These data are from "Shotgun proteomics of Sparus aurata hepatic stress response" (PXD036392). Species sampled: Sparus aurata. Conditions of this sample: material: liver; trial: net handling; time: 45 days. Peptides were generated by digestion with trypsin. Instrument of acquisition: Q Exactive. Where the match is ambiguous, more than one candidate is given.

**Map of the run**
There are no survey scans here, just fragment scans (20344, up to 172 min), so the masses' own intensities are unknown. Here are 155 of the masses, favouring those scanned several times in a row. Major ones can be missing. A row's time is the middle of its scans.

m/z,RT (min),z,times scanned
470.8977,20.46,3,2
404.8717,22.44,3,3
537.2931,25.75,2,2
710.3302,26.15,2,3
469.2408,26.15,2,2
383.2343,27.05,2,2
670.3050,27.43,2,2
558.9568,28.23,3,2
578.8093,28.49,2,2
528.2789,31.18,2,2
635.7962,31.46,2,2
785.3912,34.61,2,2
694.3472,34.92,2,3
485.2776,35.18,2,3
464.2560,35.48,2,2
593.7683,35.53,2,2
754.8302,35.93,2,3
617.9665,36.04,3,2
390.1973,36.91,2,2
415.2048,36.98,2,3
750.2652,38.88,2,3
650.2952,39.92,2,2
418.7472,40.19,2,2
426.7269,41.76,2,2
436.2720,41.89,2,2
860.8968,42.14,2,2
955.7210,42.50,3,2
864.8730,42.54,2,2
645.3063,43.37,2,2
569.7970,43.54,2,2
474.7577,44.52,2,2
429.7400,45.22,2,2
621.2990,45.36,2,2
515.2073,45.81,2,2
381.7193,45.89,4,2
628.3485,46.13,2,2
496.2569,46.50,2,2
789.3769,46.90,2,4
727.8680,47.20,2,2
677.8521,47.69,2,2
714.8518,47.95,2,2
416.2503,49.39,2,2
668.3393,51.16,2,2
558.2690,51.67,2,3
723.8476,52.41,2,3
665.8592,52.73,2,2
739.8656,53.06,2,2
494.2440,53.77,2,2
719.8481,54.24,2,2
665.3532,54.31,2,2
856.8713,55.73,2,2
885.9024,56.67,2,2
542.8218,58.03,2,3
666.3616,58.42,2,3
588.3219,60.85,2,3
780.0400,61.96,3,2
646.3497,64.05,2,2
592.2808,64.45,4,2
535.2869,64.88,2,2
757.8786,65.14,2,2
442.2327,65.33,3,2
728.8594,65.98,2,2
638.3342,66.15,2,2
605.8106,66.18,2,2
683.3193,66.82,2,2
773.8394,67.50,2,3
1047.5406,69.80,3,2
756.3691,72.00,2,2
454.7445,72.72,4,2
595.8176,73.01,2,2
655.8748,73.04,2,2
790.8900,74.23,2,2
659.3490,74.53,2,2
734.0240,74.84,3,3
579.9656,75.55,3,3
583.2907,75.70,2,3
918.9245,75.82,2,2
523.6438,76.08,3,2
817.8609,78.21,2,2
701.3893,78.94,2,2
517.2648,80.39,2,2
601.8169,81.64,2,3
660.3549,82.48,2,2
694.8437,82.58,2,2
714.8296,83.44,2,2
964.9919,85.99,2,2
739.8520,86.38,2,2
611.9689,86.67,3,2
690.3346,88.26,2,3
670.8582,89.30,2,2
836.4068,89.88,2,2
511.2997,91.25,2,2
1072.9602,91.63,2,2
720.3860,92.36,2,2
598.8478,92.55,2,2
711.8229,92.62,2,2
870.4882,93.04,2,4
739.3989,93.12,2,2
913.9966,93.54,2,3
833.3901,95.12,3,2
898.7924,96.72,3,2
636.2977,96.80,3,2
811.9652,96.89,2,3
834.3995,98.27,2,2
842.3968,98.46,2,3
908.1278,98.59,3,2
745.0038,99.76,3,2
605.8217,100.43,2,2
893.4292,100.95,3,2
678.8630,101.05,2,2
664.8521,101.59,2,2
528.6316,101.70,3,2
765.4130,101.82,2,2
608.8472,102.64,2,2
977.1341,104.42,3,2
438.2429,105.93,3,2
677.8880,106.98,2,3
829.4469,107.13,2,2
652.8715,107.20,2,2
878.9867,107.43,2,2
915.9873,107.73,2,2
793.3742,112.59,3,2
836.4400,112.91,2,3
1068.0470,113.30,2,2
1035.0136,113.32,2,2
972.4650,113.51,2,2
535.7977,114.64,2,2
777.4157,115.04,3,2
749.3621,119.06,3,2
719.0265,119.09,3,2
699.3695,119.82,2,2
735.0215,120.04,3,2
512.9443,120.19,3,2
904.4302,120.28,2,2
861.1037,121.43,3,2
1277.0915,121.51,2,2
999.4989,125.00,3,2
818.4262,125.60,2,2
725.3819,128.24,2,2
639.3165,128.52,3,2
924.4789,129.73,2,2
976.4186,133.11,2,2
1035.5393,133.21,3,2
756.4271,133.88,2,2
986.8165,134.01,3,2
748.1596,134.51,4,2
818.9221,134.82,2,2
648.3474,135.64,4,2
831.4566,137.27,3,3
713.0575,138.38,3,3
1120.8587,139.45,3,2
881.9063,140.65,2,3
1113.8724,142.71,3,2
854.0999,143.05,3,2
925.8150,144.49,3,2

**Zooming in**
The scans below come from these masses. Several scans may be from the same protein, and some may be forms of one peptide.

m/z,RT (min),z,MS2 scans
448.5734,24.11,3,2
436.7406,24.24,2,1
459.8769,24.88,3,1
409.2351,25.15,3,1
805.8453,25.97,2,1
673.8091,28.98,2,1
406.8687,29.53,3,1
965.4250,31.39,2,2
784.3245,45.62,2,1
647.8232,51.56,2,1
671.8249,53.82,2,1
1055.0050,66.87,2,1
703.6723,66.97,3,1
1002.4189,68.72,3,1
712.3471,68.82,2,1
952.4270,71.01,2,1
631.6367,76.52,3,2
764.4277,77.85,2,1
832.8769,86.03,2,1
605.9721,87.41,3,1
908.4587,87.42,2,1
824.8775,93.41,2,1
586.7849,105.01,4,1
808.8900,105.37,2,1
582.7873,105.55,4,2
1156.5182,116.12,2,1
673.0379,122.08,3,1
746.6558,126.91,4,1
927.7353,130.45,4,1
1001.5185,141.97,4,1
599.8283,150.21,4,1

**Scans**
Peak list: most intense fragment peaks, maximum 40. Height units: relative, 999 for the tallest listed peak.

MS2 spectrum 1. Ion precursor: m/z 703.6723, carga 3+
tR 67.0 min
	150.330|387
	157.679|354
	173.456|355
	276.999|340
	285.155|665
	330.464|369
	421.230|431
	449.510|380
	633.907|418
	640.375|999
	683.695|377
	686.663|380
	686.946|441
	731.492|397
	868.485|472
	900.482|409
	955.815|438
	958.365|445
Hits:
* NAVPEEDEEEVVEPAPVTR 60%
Protein: Bile salt export pump (ABCB11, A0A671Y7U9), if the peptide is right
Identified fragments: 640.375 [y6] | 868.485 [y8] | 285.155 [b3]

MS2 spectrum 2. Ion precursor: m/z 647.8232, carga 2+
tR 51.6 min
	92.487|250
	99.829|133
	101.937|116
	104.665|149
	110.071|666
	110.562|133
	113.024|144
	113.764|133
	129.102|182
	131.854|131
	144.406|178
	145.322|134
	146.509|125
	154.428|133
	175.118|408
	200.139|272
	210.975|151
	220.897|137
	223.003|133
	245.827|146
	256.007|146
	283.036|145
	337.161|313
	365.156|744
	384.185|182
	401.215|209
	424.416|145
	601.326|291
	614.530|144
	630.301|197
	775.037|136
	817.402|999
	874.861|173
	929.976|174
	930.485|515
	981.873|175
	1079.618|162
Hits:
* (ac)-ANHLSESLPER 99%
Protein: Peroxisomal carnitine O-octanoyltransferase (CROT, A0A671UQM5)
Identified fragments: 175.118 [y1] | 401.215 [y3] | 601.326 [y5] | 817.402 [y7] | 930.485 [y8] | 365.156 [b3] | 384.185 [y3-17] | 337.161 [a3] | 110.071 [imm H]

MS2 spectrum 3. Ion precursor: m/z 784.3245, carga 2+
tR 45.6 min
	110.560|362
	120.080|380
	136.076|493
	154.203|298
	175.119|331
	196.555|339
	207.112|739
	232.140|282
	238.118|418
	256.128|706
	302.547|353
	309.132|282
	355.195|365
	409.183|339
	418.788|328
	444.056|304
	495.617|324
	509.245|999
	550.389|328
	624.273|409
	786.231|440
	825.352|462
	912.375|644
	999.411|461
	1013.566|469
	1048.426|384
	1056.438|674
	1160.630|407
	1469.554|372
Hits:
* SFGGYGSSSNN(deam)GGYGR 98%
Protein: Heterogeneous nuclear ribonucleoprotein A1b (HNRNPA1L2, A0A671X7L2)
Identified fragments: 175.119 [y1] | 232.140 [y2] | 509.245 [y5] | 624.273 [y6] | 825.352 [y8] | 912.375 [y9] | 999.411 [y10] | 1056.438 [y11] | 207.112 [a2] | 120.080 [imm F] | 136.076 [imm Y]

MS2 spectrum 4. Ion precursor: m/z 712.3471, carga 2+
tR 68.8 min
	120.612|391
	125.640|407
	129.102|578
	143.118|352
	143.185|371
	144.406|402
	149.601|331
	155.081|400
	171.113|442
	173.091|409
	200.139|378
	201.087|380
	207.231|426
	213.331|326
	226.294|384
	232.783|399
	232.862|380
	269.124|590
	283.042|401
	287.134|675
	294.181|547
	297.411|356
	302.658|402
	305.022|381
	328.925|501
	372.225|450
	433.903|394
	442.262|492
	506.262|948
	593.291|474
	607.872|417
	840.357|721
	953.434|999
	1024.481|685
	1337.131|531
Hits:
* ATNLALSC(cam)SPDFK 99%
Protein: Soluble calcium-activated nucleotidase 1 (CANT1, A0A671YTD1)
Identified fragments: 294.181 [y2] | 506.262 [y4] | 593.291 [y5] | 840.357 [y7] | 953.434 [y8] | 1024.481 [y9] | 173.091 [b2] | 287.134 [b3] | 129.102 [y1-18] | 155.081 [b2-18] | 269.124 [b3-18]

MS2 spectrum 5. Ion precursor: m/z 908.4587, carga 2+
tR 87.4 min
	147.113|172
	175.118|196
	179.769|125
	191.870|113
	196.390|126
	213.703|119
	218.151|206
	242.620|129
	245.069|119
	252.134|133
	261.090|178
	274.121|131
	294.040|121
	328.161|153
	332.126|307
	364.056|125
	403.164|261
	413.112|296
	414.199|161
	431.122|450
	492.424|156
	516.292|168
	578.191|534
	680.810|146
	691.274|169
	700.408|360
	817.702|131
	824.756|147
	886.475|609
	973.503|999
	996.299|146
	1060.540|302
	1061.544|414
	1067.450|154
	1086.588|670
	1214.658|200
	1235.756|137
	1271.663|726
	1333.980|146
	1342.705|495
Hits:
* AAMEAAGQISGEALNNIR 99%
Protein: Bile salt export pump (ABCB11, A0A671Y7U9)
Identified fragments: 175.118 [y1] | 516.292 [y4] | 700.408 [y6] | 886.475 [y8] | 973.503 [y9] | 1086.588 [y10] | 1271.663 [y12] | 1342.705 [y13] | 274.121 [b3] | 403.164 [b4] | 261.090 [ME internal] | 328.161 [AAGQ internal] | 332.126 [AME internal]

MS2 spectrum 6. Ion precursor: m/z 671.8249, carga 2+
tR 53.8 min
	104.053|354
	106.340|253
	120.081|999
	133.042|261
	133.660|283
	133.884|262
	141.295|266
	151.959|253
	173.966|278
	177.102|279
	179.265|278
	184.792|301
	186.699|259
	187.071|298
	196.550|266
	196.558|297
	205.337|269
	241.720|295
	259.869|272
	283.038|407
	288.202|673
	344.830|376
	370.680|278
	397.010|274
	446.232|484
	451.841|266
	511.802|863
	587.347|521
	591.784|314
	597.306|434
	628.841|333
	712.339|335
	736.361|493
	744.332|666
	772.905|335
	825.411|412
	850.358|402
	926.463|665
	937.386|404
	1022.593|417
Hits:
* EGMVTLDGHDIR 99%
Protein: Bile salt export pump (ABCB11, A0A671Y7U9)
Identified fragments: 288.202 [y2] | 597.306 [y5] | 712.339 [y6] | 825.411 [y7] | 926.463 [y8] | 187.071 [b2] | 104.053 [imm M]

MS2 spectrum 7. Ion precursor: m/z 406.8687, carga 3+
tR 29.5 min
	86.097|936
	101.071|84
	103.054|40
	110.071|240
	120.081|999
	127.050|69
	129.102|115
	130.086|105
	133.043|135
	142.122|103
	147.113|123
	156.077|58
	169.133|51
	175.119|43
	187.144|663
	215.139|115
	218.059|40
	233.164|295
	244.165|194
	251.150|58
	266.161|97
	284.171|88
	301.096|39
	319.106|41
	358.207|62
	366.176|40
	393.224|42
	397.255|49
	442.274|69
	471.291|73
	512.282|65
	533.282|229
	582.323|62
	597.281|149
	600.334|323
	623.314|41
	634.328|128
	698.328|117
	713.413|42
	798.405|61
Hits:
* FIC(cam)GTQDLHK 99%
Protein: 2-amino-3-ketobutyrate coenzyme A ligase, mitochondrial (GCAT, A0A671YMF8)
Identified fragments: 147.113 [y1] | 284.171 [y2] | 397.255 [y3] | 512.282 [y4] | 798.405 [y7] | 129.102 [y1-18] | 130.086 [y1-17] | 266.161 [y2-18] | 623.314 [y5-17] | 233.164 [a2] | 218.059 [C(cam)G internal] | 251.150 [LH internal] | 301.096 [C(cam)GT-18 internal] | 319.106 [C(cam)GT internal] | 366.176 [DLH internal] | 86.097 [imm L/I] | 101.071 [imm Q] | 110.071 [imm H] | 120.081 [imm F] | 133.043 [imm C(cam)]

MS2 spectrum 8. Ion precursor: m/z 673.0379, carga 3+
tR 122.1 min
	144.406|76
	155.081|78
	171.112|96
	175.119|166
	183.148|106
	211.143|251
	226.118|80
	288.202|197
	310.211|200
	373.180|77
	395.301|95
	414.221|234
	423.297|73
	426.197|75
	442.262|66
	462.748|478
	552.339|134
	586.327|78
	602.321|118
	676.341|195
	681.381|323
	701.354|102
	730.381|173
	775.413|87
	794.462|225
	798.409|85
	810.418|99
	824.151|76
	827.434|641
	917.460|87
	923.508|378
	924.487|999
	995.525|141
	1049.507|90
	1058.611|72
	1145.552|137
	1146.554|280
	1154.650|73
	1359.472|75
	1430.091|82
Hits:
* PLVIEEIEVAPPQANELR 99%
Protein: Alcohol dehydrogenase 1 (LOC115566466, A0A671WN04)
Identified fragments: 175.119 [y1] | 288.202 [y2] | 602.321 [y5] | 730.381 [y6] | 827.434 [y7] | 414.221 [y7^2] | 924.487 [y8] | 462.748 [y8^2] | 995.525 [y9] | 211.143 [b2] | 310.211 [b3] | 423.297 [b4] | 552.339 [b5] | 681.381 [b6] | 794.462 [b7] | 923.508 [b8] | 183.148 [a2] | 395.301 [a4] | 171.112 [VA internal] | 226.118 [PQ internal]

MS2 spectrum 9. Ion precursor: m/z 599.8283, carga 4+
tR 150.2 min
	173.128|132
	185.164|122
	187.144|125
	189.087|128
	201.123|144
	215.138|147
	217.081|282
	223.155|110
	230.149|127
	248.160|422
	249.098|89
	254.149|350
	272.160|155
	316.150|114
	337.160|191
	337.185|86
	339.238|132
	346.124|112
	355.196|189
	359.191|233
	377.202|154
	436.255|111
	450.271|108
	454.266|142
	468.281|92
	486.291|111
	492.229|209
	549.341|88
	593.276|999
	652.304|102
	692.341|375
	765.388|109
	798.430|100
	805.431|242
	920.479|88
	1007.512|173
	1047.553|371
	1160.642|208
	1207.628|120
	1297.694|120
Hits:
* LGTITVSEVAQHILELVTDETK 99%
Protein: 15-hydroxyprostaglandin dehydrogenase [NAD(+)] (zgc:56585, A0A671YDM0)
Identified fragments: 248.160 [y2] | 377.202 [y3] | 492.229 [y4] | 593.276 [y5] | 692.341 [y6] | 805.431 [y7] | 1047.553 [y9] | 1160.642 [y10] | 1297.694 [y11] | 798.430 [y14^2] | 272.160 [b3] | 486.291 [b5] | 230.149 [y2-18] | 359.191 [y3-18] | 254.149 [b3-18] | 468.281 [b5-18] | 173.128 [TV-28 internal] | 187.144 [TI-28 internal] | 189.087 [SE-28 internal] | 201.123 [TV internal] | 215.138 [TI internal] | 217.081 [SE internal] | 316.150 [VSE internal] | 337.160 [AQH internal] | 346.124 [TDE internal]

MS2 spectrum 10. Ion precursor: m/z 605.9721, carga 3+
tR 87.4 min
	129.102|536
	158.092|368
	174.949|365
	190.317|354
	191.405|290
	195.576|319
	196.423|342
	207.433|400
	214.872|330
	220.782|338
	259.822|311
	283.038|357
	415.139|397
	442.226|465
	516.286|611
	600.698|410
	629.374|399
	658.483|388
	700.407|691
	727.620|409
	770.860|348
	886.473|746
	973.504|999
The same neutral mass as scan 5, in a different charge state and at about the same time. Shared peaks include scan 5's y4, y6, y8 and y9.
Hits:
* AAMEAAGQISGEALNNIR 90%
Protein: Bile salt export pump (ABCB11, A0A671Y7U9)
Identified fragments: 516.286 [y4] | 629.374 [y5] | 700.407 [y6] | 886.473 [y8] | 973.504 [y9] | 158.092 [y1-17]

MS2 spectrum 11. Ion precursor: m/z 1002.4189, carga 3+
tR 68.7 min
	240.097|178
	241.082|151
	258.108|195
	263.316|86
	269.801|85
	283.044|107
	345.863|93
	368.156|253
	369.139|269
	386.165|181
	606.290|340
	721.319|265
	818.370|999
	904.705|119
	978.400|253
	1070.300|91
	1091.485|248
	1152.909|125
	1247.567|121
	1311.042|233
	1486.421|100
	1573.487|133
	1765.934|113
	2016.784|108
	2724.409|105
Hits: no confident match

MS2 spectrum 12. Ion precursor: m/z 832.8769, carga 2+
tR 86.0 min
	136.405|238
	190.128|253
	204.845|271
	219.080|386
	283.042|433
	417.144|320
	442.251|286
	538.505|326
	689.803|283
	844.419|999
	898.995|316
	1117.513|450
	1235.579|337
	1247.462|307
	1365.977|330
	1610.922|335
Hits:
* M(ox)ATEVSADPLGDEWK 60%
Protein: 40S ribosomal protein S6 (RPS6, A0A671WV63), if the peptide is right
Identified fragments: 844.419 [y7] | 1117.513 [y10] | 219.080 [b2]

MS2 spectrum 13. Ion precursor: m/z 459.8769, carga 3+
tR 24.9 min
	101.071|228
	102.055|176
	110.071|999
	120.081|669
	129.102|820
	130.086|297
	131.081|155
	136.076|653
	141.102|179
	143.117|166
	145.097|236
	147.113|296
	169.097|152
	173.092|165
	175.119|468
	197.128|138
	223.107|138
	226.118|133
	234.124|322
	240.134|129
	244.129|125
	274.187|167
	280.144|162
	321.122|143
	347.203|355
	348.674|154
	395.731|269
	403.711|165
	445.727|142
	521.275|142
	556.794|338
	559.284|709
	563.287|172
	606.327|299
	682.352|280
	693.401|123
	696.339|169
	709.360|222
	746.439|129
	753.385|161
Hits:
* NFYQEHPDATR 90%
Protein: a variant or close relative of RNA helicase (DDX5, A0A671TY49)
Identified fragments: 175.119 [y1] | 347.203 [y3] | 559.284 [y5] | 280.144 [y5^2] | 696.339 [y6] | 348.674 [y6^2] | 223.107 [y4-17^2] | 234.124 [a2] | 145.097 [AT-28 internal] | 173.092 [AT internal] | 101.071 [imm Q] | 102.055 [imm E] | 110.071 [imm H] | 120.081 [imm F] | 136.076 [imm Y]

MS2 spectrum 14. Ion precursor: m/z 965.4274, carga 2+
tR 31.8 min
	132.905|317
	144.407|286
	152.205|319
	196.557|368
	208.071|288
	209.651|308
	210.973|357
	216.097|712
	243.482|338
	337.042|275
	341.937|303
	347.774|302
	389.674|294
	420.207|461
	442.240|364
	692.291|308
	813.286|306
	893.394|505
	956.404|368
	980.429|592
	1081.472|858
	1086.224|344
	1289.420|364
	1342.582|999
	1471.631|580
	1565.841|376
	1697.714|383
Hits:
* SQSGVEFNTSGSNNTDTGK 90%
Protein: Non-selective voltage-gated ion channel VDAC3 (vdac3, A0A671YLW9)
Identified fragments: 420.207 [y4] | 893.394 [y9] | 980.429 [y10] | 1081.472 [y11] | 1342.582 [y13] | 1471.631 [y14] | 216.097 [b2] | 1697.714 [y17-17]

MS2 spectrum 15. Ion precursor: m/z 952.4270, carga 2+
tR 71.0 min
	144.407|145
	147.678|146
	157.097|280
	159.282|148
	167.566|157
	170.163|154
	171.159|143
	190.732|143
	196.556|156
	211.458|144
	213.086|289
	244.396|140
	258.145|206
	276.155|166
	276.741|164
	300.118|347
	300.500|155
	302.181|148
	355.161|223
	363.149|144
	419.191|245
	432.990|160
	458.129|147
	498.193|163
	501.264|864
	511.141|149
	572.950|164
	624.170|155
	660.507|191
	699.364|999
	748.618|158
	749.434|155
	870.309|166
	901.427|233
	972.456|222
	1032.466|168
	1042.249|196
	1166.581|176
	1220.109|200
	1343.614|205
Hits:
* SPDFNGWQASDPTPQEK 90%
Protein: Protein-glutamine gamma-glutamyltransferase 2 (TGM2, A0A671XHI6)
Identified fragments: 276.155 [y2] | 501.264 [y4] | 699.364 [y6] | 901.427 [y8] | 972.456 [y9] | 1343.614 [y12] | 300.118 [b3] | 258.145 [y2-18] | 157.097 [a2] | 213.086 [PD internal] | 355.161 [PQE internal]

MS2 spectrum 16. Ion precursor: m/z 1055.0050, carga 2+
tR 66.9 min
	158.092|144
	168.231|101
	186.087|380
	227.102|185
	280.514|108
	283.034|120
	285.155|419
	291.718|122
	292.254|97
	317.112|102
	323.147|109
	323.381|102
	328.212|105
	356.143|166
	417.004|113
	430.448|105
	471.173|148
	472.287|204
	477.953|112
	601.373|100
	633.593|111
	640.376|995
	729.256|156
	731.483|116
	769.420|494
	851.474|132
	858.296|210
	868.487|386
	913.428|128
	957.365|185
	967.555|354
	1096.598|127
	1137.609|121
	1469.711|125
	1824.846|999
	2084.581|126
Hits:
* NAVPEEDEEEVVEPAPVTR 99%
Protein: Bile salt export pump (ABCB11, A0A671Y7U9)
Identified fragments: 472.287 [y4] | 640.376 [y6] | 769.420 [y7] | 868.487 [y8] | 967.555 [y9] | 1096.598 [y10] | 1469.711 [y13] | 1824.846 [y16] | 186.087 [b2] | 285.155 [b3] | 158.092 [a2] | 227.102 [PE internal] | 356.143 [PEE internal] | 471.173 [PEED internal] | 729.256 [PEEDEE internal]

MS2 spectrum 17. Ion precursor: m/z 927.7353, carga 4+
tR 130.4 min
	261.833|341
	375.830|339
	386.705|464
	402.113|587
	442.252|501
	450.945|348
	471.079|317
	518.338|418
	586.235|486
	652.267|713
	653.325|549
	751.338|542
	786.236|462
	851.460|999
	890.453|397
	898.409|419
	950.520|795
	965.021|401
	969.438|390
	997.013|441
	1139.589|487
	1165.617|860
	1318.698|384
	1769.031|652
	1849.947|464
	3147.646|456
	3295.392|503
Hits:
* FTYPTRPDIQVLNGLNVSVKPGQTLAFVGSSGC(cam)GK 60%
Protein: Bile salt export pump (ABCB11, A0A671Y7U9), if the peptide is right
Identified fragments: 652.267 [y7] | 751.338 [y8] | 898.409 [y9] | 969.438 [y10] | 890.453 [y18^2] | 997.013 [y20^2] | 1318.698 [b11] | 965.021 [b17^2]

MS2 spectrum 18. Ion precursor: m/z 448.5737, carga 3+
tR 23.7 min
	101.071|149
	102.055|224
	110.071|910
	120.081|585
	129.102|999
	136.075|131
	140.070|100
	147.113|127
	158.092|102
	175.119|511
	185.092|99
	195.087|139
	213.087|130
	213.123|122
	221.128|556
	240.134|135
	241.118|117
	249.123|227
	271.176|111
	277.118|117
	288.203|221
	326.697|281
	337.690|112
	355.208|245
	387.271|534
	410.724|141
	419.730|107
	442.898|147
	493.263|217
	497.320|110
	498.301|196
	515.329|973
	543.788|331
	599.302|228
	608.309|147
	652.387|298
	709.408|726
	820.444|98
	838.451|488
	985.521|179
Hits:
* KETFEGHQVLR 99%
Protein: Carboxypeptidase A1 (CPA1, A0A671V294)
Identified fragments: 175.119 [y1] | 288.203 [y2] | 387.271 [y3] | 515.329 [y4] | 652.387 [y5] | 326.697 [y5^2] | 709.408 [y6] | 355.208 [y6^2] | 838.451 [y7] | 419.730 [y7^2] | 985.521 [y8] | 493.263 [y8^2] | 543.788 [y9^2] | 608.309 [y10^2] | 158.092 [y1-17] | 271.176 [y2-17] | 497.320 [y4-18] | 498.301 [y4-17] | 820.444 [y7-18] | 410.724 [y7-18^2] | 599.302 [y10-18^2] | 240.134 [b2-18] | 241.118 [b2-17] | 442.898 [precursor-17^3] | 195.087 [GH internal] | 221.128 [TF-28 internal] | 249.123 [TF internal] | 277.118 [FE internal] | 101.071 [imm Q] | 102.055 [imm E] | 110.071 [imm H] | 120.081 [imm F]

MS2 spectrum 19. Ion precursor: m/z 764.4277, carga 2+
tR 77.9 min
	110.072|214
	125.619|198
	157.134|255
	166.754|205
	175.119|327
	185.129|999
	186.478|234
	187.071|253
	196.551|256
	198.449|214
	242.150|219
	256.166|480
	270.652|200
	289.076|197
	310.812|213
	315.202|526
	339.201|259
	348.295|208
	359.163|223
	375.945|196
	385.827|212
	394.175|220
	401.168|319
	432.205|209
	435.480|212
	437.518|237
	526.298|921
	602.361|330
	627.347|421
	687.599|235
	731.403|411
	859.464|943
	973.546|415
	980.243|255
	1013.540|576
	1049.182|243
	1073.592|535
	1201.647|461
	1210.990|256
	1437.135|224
Hits:
* LAAAGATIQELNTVR 99%
Protein: Glycerate kinase (GLYCTK, A0A671W8V3)
Identified fragments: 175.119 [y1] | 602.361 [y5] | 731.403 [y6] | 859.464 [y7] | 1073.592 [y9] | 1201.647 [y11] | 185.129 [b2] | 256.166 [b3] | 157.134 [a2]

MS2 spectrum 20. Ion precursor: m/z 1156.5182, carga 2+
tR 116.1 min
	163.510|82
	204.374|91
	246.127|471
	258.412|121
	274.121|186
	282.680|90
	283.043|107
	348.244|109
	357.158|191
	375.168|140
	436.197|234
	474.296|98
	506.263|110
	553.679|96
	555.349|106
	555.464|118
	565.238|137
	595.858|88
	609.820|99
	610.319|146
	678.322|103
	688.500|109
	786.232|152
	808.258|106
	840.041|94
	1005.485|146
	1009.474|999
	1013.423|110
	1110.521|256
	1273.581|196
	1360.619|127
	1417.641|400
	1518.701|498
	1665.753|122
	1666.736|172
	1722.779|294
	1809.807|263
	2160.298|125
Hits:
* C(cam)LTQSGFTGSYTPFSLETC(cam)R 99%
Protein: Grancalcin (GCA, A0A671YC44)
Identified fragments: 436.197 [y3] | 565.238 [y4] | 678.322 [y5] | 1009.474 [y8] | 1110.521 [y9] | 1273.581 [y10] | 1360.619 [y11] | 1417.641 [y12] | 1665.753 [y14] | 1722.779 [y15] | 1809.807 [y16] | 274.121 [b2] | 375.168 [b3] | 357.158 [b3-18] | 246.127 [a2]

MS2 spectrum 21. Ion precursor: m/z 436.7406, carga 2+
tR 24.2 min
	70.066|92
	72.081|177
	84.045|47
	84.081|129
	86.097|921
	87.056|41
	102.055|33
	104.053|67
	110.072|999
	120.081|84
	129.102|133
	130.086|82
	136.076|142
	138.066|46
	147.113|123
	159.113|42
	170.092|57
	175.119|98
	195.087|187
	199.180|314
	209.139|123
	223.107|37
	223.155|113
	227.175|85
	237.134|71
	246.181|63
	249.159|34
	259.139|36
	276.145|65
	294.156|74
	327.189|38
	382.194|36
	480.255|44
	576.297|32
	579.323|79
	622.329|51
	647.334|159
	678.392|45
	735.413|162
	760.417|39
Hits:
* HGVVGFTR 99%
Protein: 15-hydroxyprostaglandin dehydrogenase [NAD(+)] (zgc:56585, A0A671YDM0)
Identified fragments: 175.119 [y1] | 480.255 [y4] | 579.323 [y5] | 678.392 [y6] | 735.413 [y7] | 195.087 [b2] | 294.156 [b3] | 259.139 [y2-17] | 276.145 [b3-18] | 72.081 [imm V] | 110.072 [imm H] | 120.081 [imm F]

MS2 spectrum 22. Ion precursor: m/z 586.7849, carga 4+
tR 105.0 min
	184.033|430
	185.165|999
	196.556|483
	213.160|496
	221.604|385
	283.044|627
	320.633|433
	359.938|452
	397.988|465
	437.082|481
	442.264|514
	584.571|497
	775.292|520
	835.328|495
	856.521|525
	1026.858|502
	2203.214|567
Hits:
* IVATGVC(cam)HTDLYHLFEGM(ox)HK 60%
Protein: Alcohol dehydrogenase 1 (LOC115566466, A0A671WN04), if the peptide is right
Identified fragments: 213.160 [b2] | 442.264 [b5] | 185.165 [a2]

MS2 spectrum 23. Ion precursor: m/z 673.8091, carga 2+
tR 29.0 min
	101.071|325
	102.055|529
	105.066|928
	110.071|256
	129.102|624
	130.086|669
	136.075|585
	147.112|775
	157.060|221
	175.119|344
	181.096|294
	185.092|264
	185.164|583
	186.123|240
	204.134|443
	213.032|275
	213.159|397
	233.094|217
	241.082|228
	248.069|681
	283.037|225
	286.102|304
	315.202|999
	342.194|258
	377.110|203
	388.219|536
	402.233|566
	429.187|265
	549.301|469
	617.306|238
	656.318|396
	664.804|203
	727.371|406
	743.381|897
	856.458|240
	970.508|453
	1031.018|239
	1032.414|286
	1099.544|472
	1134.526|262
Hits:
* SC(cam)ENLGHFSPAK 99%
Protein: Aminoacyl tRNA synthetase complex interacting multifunctional protein 2 (AIMP2, A0A671XE01)
Identified fragments: 147.112 [y1] | 315.202 [y3] | 402.233 [y4] | 549.301 [y5] | 743.381 [y7] | 856.458 [y8] | 970.508 [y9] | 1099.544 [y10] | 248.069 [b2] | 377.110 [b3] | 1032.414 [b9] | 129.102 [y1-18] | 130.086 [y1-17] | 664.804 [precursor-18^2] | 185.092 [SP internal] | 429.187 [GHFS internal] | 102.055 [imm E] | 110.071 [imm H]

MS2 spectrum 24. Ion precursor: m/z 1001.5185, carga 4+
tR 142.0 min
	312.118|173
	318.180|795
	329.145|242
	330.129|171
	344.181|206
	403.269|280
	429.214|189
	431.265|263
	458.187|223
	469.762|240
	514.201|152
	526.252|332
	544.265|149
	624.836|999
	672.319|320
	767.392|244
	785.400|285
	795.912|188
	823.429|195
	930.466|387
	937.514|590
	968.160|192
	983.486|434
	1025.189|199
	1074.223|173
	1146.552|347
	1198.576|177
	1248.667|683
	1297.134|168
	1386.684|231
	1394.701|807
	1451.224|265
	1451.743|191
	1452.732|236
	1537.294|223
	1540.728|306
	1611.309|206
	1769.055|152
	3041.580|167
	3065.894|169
Hits:
* TLEAEQIFGLLPVSTLSHTPYDVQDPVDC(cam)LHVRPR 90%
Protein: Alpha-2-macroglobulin bait region domain-containing protein (LOC115568978, A0A671UBV1)
Identified fragments: 937.514 [y7] | 1248.667 [y10] | 624.836 [y10^2] | 795.912 [y13^2] | 983.486 [y16^2] | 1394.701 [y24^2] | 1451.224 [y25^2] | 344.181 [b3] | 544.265 [b5] | 672.319 [b6] | 785.400 [b7] | 526.252 [b5-18] | 767.392 [b7-18] | 312.118 [EAE-18 internal] | 318.180 [IFG internal] | 329.145 [AEQ internal] | 330.129 [EAE internal] | 431.265 [IFGL internal] | 458.187 [EAEQ internal]

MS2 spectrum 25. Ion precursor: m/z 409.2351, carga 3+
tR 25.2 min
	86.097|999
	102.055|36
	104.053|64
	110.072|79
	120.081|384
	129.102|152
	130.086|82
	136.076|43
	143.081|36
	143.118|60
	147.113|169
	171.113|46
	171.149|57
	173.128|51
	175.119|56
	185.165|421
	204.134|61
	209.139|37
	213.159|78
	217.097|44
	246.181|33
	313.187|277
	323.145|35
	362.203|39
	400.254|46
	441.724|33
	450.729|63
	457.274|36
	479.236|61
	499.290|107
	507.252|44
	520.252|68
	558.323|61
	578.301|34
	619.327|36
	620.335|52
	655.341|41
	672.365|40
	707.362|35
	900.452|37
Hits:
* IVLGGSSIHNTK 90%
Protein: Vacuolar protein sorting-associated protein 45 (VPS45, A0A671WI12)
Identified fragments: 147.113 [y1] | 362.203 [y3] | 900.452 [y9] | 450.729 [y9^2] | 213.159 [b2] | 129.102 [y1-18] | 130.086 [y1-17] | 441.724 [y9-18^2] | 185.165 [a2] | 143.118 [LG-28 internal] | 171.113 [LG internal] | 86.097 [imm L/I] | 110.072 [imm H]

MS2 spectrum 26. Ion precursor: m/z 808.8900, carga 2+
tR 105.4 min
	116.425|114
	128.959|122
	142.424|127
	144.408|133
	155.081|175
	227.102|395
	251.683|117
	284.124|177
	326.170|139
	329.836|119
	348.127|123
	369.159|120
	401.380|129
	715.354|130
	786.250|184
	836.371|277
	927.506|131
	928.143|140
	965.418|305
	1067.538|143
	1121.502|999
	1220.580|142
Hits:
* LGPEVGVESWDLC(cam)R 90%
Protein: Glycerate kinase (GLYCTK, A0A671W8V3)
Identified fragments: 836.371 [y6] | 965.418 [y7] | 1121.502 [y9] | 1220.580 [y10] | 284.124 [GPE internal] | 326.170 [PEV internal]

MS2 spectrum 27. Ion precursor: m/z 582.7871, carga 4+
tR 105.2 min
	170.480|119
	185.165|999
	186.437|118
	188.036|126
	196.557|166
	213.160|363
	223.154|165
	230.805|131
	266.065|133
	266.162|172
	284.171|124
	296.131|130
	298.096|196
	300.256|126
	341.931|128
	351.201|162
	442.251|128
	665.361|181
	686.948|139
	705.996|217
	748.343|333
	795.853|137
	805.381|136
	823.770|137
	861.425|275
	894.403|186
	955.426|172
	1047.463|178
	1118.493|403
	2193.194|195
Hits:
* IVATGVC(cam)HTDLYHLFEGMHK 90%
Protein: Alcohol dehydrogenase 1 (LOC115566466, A0A671WN04)
Identified fragments: 284.171 [y2] | 748.343 [y6] | 861.425 [y7] | 894.403 [y14^2] | 705.996 [y18^3] | 213.160 [b2] | 266.162 [y2-18] | 805.381 [y13-18^2] | 185.165 [a2] | 298.096 [C(cam)H internal]

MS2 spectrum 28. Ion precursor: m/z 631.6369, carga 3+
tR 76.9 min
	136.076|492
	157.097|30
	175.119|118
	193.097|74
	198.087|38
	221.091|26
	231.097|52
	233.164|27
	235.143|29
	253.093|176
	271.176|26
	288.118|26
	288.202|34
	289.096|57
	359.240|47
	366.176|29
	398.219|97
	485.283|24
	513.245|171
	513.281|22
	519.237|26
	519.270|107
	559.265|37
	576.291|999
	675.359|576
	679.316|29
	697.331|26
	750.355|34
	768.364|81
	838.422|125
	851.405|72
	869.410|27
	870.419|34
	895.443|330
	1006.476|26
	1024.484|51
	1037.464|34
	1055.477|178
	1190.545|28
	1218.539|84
Hits:
* FLHDPSATEGYVGC(cam)ALR 99%
Protein: Methanethiol oxidase (SELENBP1, A0A671U4Y0)
Identified fragments: 175.119 [y1] | 288.202 [y2] | 359.240 [y3] | 519.270 [y4] | 576.291 [y5] | 675.359 [y6] | 838.422 [y7] | 895.443 [y8] | 1024.484 [y9] | 398.219 [b3] | 513.245 [b4] | 697.331 [b6] | 768.364 [b7] | 869.410 [b8] | 1055.477 [b10] | 1218.539 [b11] | 271.176 [y2-17] | 559.265 [y5-17] | 1006.476 [y9-18] | 679.316 [b6-18] | 750.355 [b7-18] | 851.405 [b8-18] | 1037.464 [b10-18] | 519.237 [b10-18^2] | 233.164 [a2] | 1190.545 [a11] | 157.097 [VG internal] | 193.097 [GY-28 internal] | 221.091 [GY internal] | 231.097 [TE internal] | 253.093 [HD internal] | 288.118 [TEG internal] | 289.096 [GC(cam)A internal] | 366.176 [LHD internal] | 136.076 [imm Y]

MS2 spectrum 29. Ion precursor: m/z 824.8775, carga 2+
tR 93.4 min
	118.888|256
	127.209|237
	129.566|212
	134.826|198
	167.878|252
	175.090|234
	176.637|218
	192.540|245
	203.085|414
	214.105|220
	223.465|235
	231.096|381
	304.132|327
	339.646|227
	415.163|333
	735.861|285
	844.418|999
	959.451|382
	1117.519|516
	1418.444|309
Hits:
* MATEVSADPLGDEWK 90%
Protein: 40S ribosomal protein S6 (RPS6, A0A671WV63)
Identified fragments: 844.418 [y7] | 959.451 [y8] | 1117.519 [y10] | 203.085 [b2] | 304.132 [b3] | 415.163 [b4-18] | 175.090 [a2] | 231.096 [TE internal]

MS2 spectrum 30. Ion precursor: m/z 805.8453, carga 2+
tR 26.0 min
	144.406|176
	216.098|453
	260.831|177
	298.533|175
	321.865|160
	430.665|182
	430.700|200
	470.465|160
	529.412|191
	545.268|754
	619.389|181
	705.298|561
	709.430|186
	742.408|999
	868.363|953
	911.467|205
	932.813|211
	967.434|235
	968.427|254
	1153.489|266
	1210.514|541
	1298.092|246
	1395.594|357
Hits:
* SQGQGGEVYC(cam)PSGER 99%
Protein: Interferon regulatory factor 2 binding protein 1 (IRF2BP1, A0A671WQ58)
Identified fragments: 545.268 [y5] | 705.298 [y6] | 868.363 [y7] | 967.434 [y8] | 1153.489 [y10] | 1210.514 [y11] | 1395.594 [y13] | 216.098 [b2]

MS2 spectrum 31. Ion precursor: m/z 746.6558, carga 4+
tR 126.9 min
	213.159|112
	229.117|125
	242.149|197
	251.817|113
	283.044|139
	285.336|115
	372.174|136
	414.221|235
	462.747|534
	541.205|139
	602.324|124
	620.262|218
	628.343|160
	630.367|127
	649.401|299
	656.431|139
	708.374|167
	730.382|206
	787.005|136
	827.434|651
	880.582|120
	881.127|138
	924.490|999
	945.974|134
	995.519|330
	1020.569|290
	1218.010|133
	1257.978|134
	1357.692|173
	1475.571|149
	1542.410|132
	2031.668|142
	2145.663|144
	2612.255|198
Against scan 8, this peptide measures about 966.50 Da heavier. Shared peaks include that scan's y5, y6, y7, y7^2, y8, y8^2 and y9.
Hits:
* AAVAWEPNKPLVIEEIEVAPPQANELR 60%
Protein: Alcohol dehydrogenase 1 (LOC115566466, A0A671WN04), if the peptide is right
Identified fragments: 602.324 [y5] | 730.382 [y6] | 827.434 [y7] | 414.221 [y7^2] | 924.490 [y8] | 462.747 [y8^2] | 995.519 [y9] | 242.149 [b3] | 213.159 [LV internal] | 229.117 [EV internal] | 372.174 [IEE internal] | 649.401 [PNKPLV internal]

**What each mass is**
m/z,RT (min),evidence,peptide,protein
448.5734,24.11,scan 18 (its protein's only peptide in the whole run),KETFEGHQVLR,CPA1 (rests on one peptide)
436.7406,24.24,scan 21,HGVVGFTR,15-hydroxyprostaglandin dehydrogenase [NAD(+)] (A0A671YDM0)
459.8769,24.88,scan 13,NFYQEHPDATR,a variant or close relative of DDX5
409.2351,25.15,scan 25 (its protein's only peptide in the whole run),IVLGGSSIHNTK,VPS45 (rests on one peptide)
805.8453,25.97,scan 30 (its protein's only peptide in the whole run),SQGQGGEVYC(cam)PSGER,IRF2BP1 (rests on one peptide)
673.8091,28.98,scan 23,SC(cam)ENLGHFSPAK,AIMP2
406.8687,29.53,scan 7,FIC(cam)GTQDLHK,GCAT
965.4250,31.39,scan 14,SQSGVEFNTSGSNNTDTGK,vdac3
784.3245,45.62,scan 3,SFGGYGSSSNN(deam)GGYGR,HNRNPA1L2
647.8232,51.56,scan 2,(ac)-ANHLSESLPER,CROT
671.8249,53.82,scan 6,EGMVTLDGHDIR,ABCB11
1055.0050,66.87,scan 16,NAVPEEDEEEVVEPAPVTR,ABCB11
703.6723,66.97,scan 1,NAVPEEDEEEVVEPAPVTR (uncertain),"ABCB11, if the peptide is right"
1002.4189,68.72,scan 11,no label,-
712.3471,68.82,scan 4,ATNLALSC(cam)SPDFK,CANT1
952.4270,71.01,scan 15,SPDFNGWQASDPTPQEK,TGM2
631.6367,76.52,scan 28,FLHDPSATEGYVGC(cam)ALR,SELENBP1
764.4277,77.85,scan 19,LAAAGATIQELNTVR,GLYCTK
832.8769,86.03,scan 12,M(ox)ATEVSADPLGDEWK (uncertain),"RPS6, if the peptide is right"
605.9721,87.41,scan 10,AAMEAAGQISGEALNNIR,ABCB11
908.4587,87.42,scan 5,AAMEAAGQISGEALNNIR,ABCB11
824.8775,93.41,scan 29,MATEVSADPLGDEWK,RPS6
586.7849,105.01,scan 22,IVATGVC(cam)HTDLYHLFEGM(ox)HK (uncertain),"Alcohol dehydrogenase 1 (A0A671WN04), if the peptide is right"
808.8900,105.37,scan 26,LGPEVGVESWDLC(cam)R,GLYCTK
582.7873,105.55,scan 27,IVATGVC(cam)HTDLYHLFEGMHK,Alcohol dehydrogenase 1 (A0A671WN04)
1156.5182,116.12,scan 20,C(cam)LTQSGFTGSYTPFSLETC(cam)R,GCA
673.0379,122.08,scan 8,PLVIEEIEVAPPQANELR,Alcohol dehydrogenase 1 (A0A671WN04)
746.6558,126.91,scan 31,AAVAWEPNKPLVIEEIEVAPPQANELR (uncertain),"Alcohol dehydrogenase 1 (A0A671WN04), if the peptide is right"
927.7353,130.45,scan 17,FTYPTRPDIQVLNGLNVSVKPGQTLAFVGSSGC(cam)GK (uncertain),"ABCB11, if the peptide is right"
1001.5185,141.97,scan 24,TLEAEQIFGLLPVSTLSHTPYDVQDPVDC(cam)LHVRPR,Alpha-2-macroglobulin bait region domain-containing protein (A0A671UBV1)
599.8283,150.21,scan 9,LGTITVSEVAQHILELVTDETK,15-hydroxyprostaglandin dehydrogenase [NAD(+)] (A0A671YDM0)

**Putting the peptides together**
- Scans 5, 6, 10 and 16: 3 peptides of Bile salt export pump (ABCB11, A0A671Y7U9). These scans cover residues 501-512, 757-775 and 963-980 of its 1353 residues. Scans 1 and 17 may belong here too.
- Scans 8 and 27: 2 peptides of Alcohol dehydrogenase 1 (LOC115566466, A0A671WN04). These scans cover residues 21-38 and 41-60 of its 398 residues. Scans 22 and 31 may belong here too.
- Scans 9 and 21: 2 peptides of 15-hydroxyprostaglandin dehydrogenase [NAD(+)] (zgc:56585, A0A671YDM0). These scans cover residues 217-224 and 276-297 of its 318 residues.
- Scans 19 and 26: 2 peptides of Glycerate kinase (GLYCTK, A0A671W8V3). These scans cover residues 197-211 and 369-382 of its 524 residues.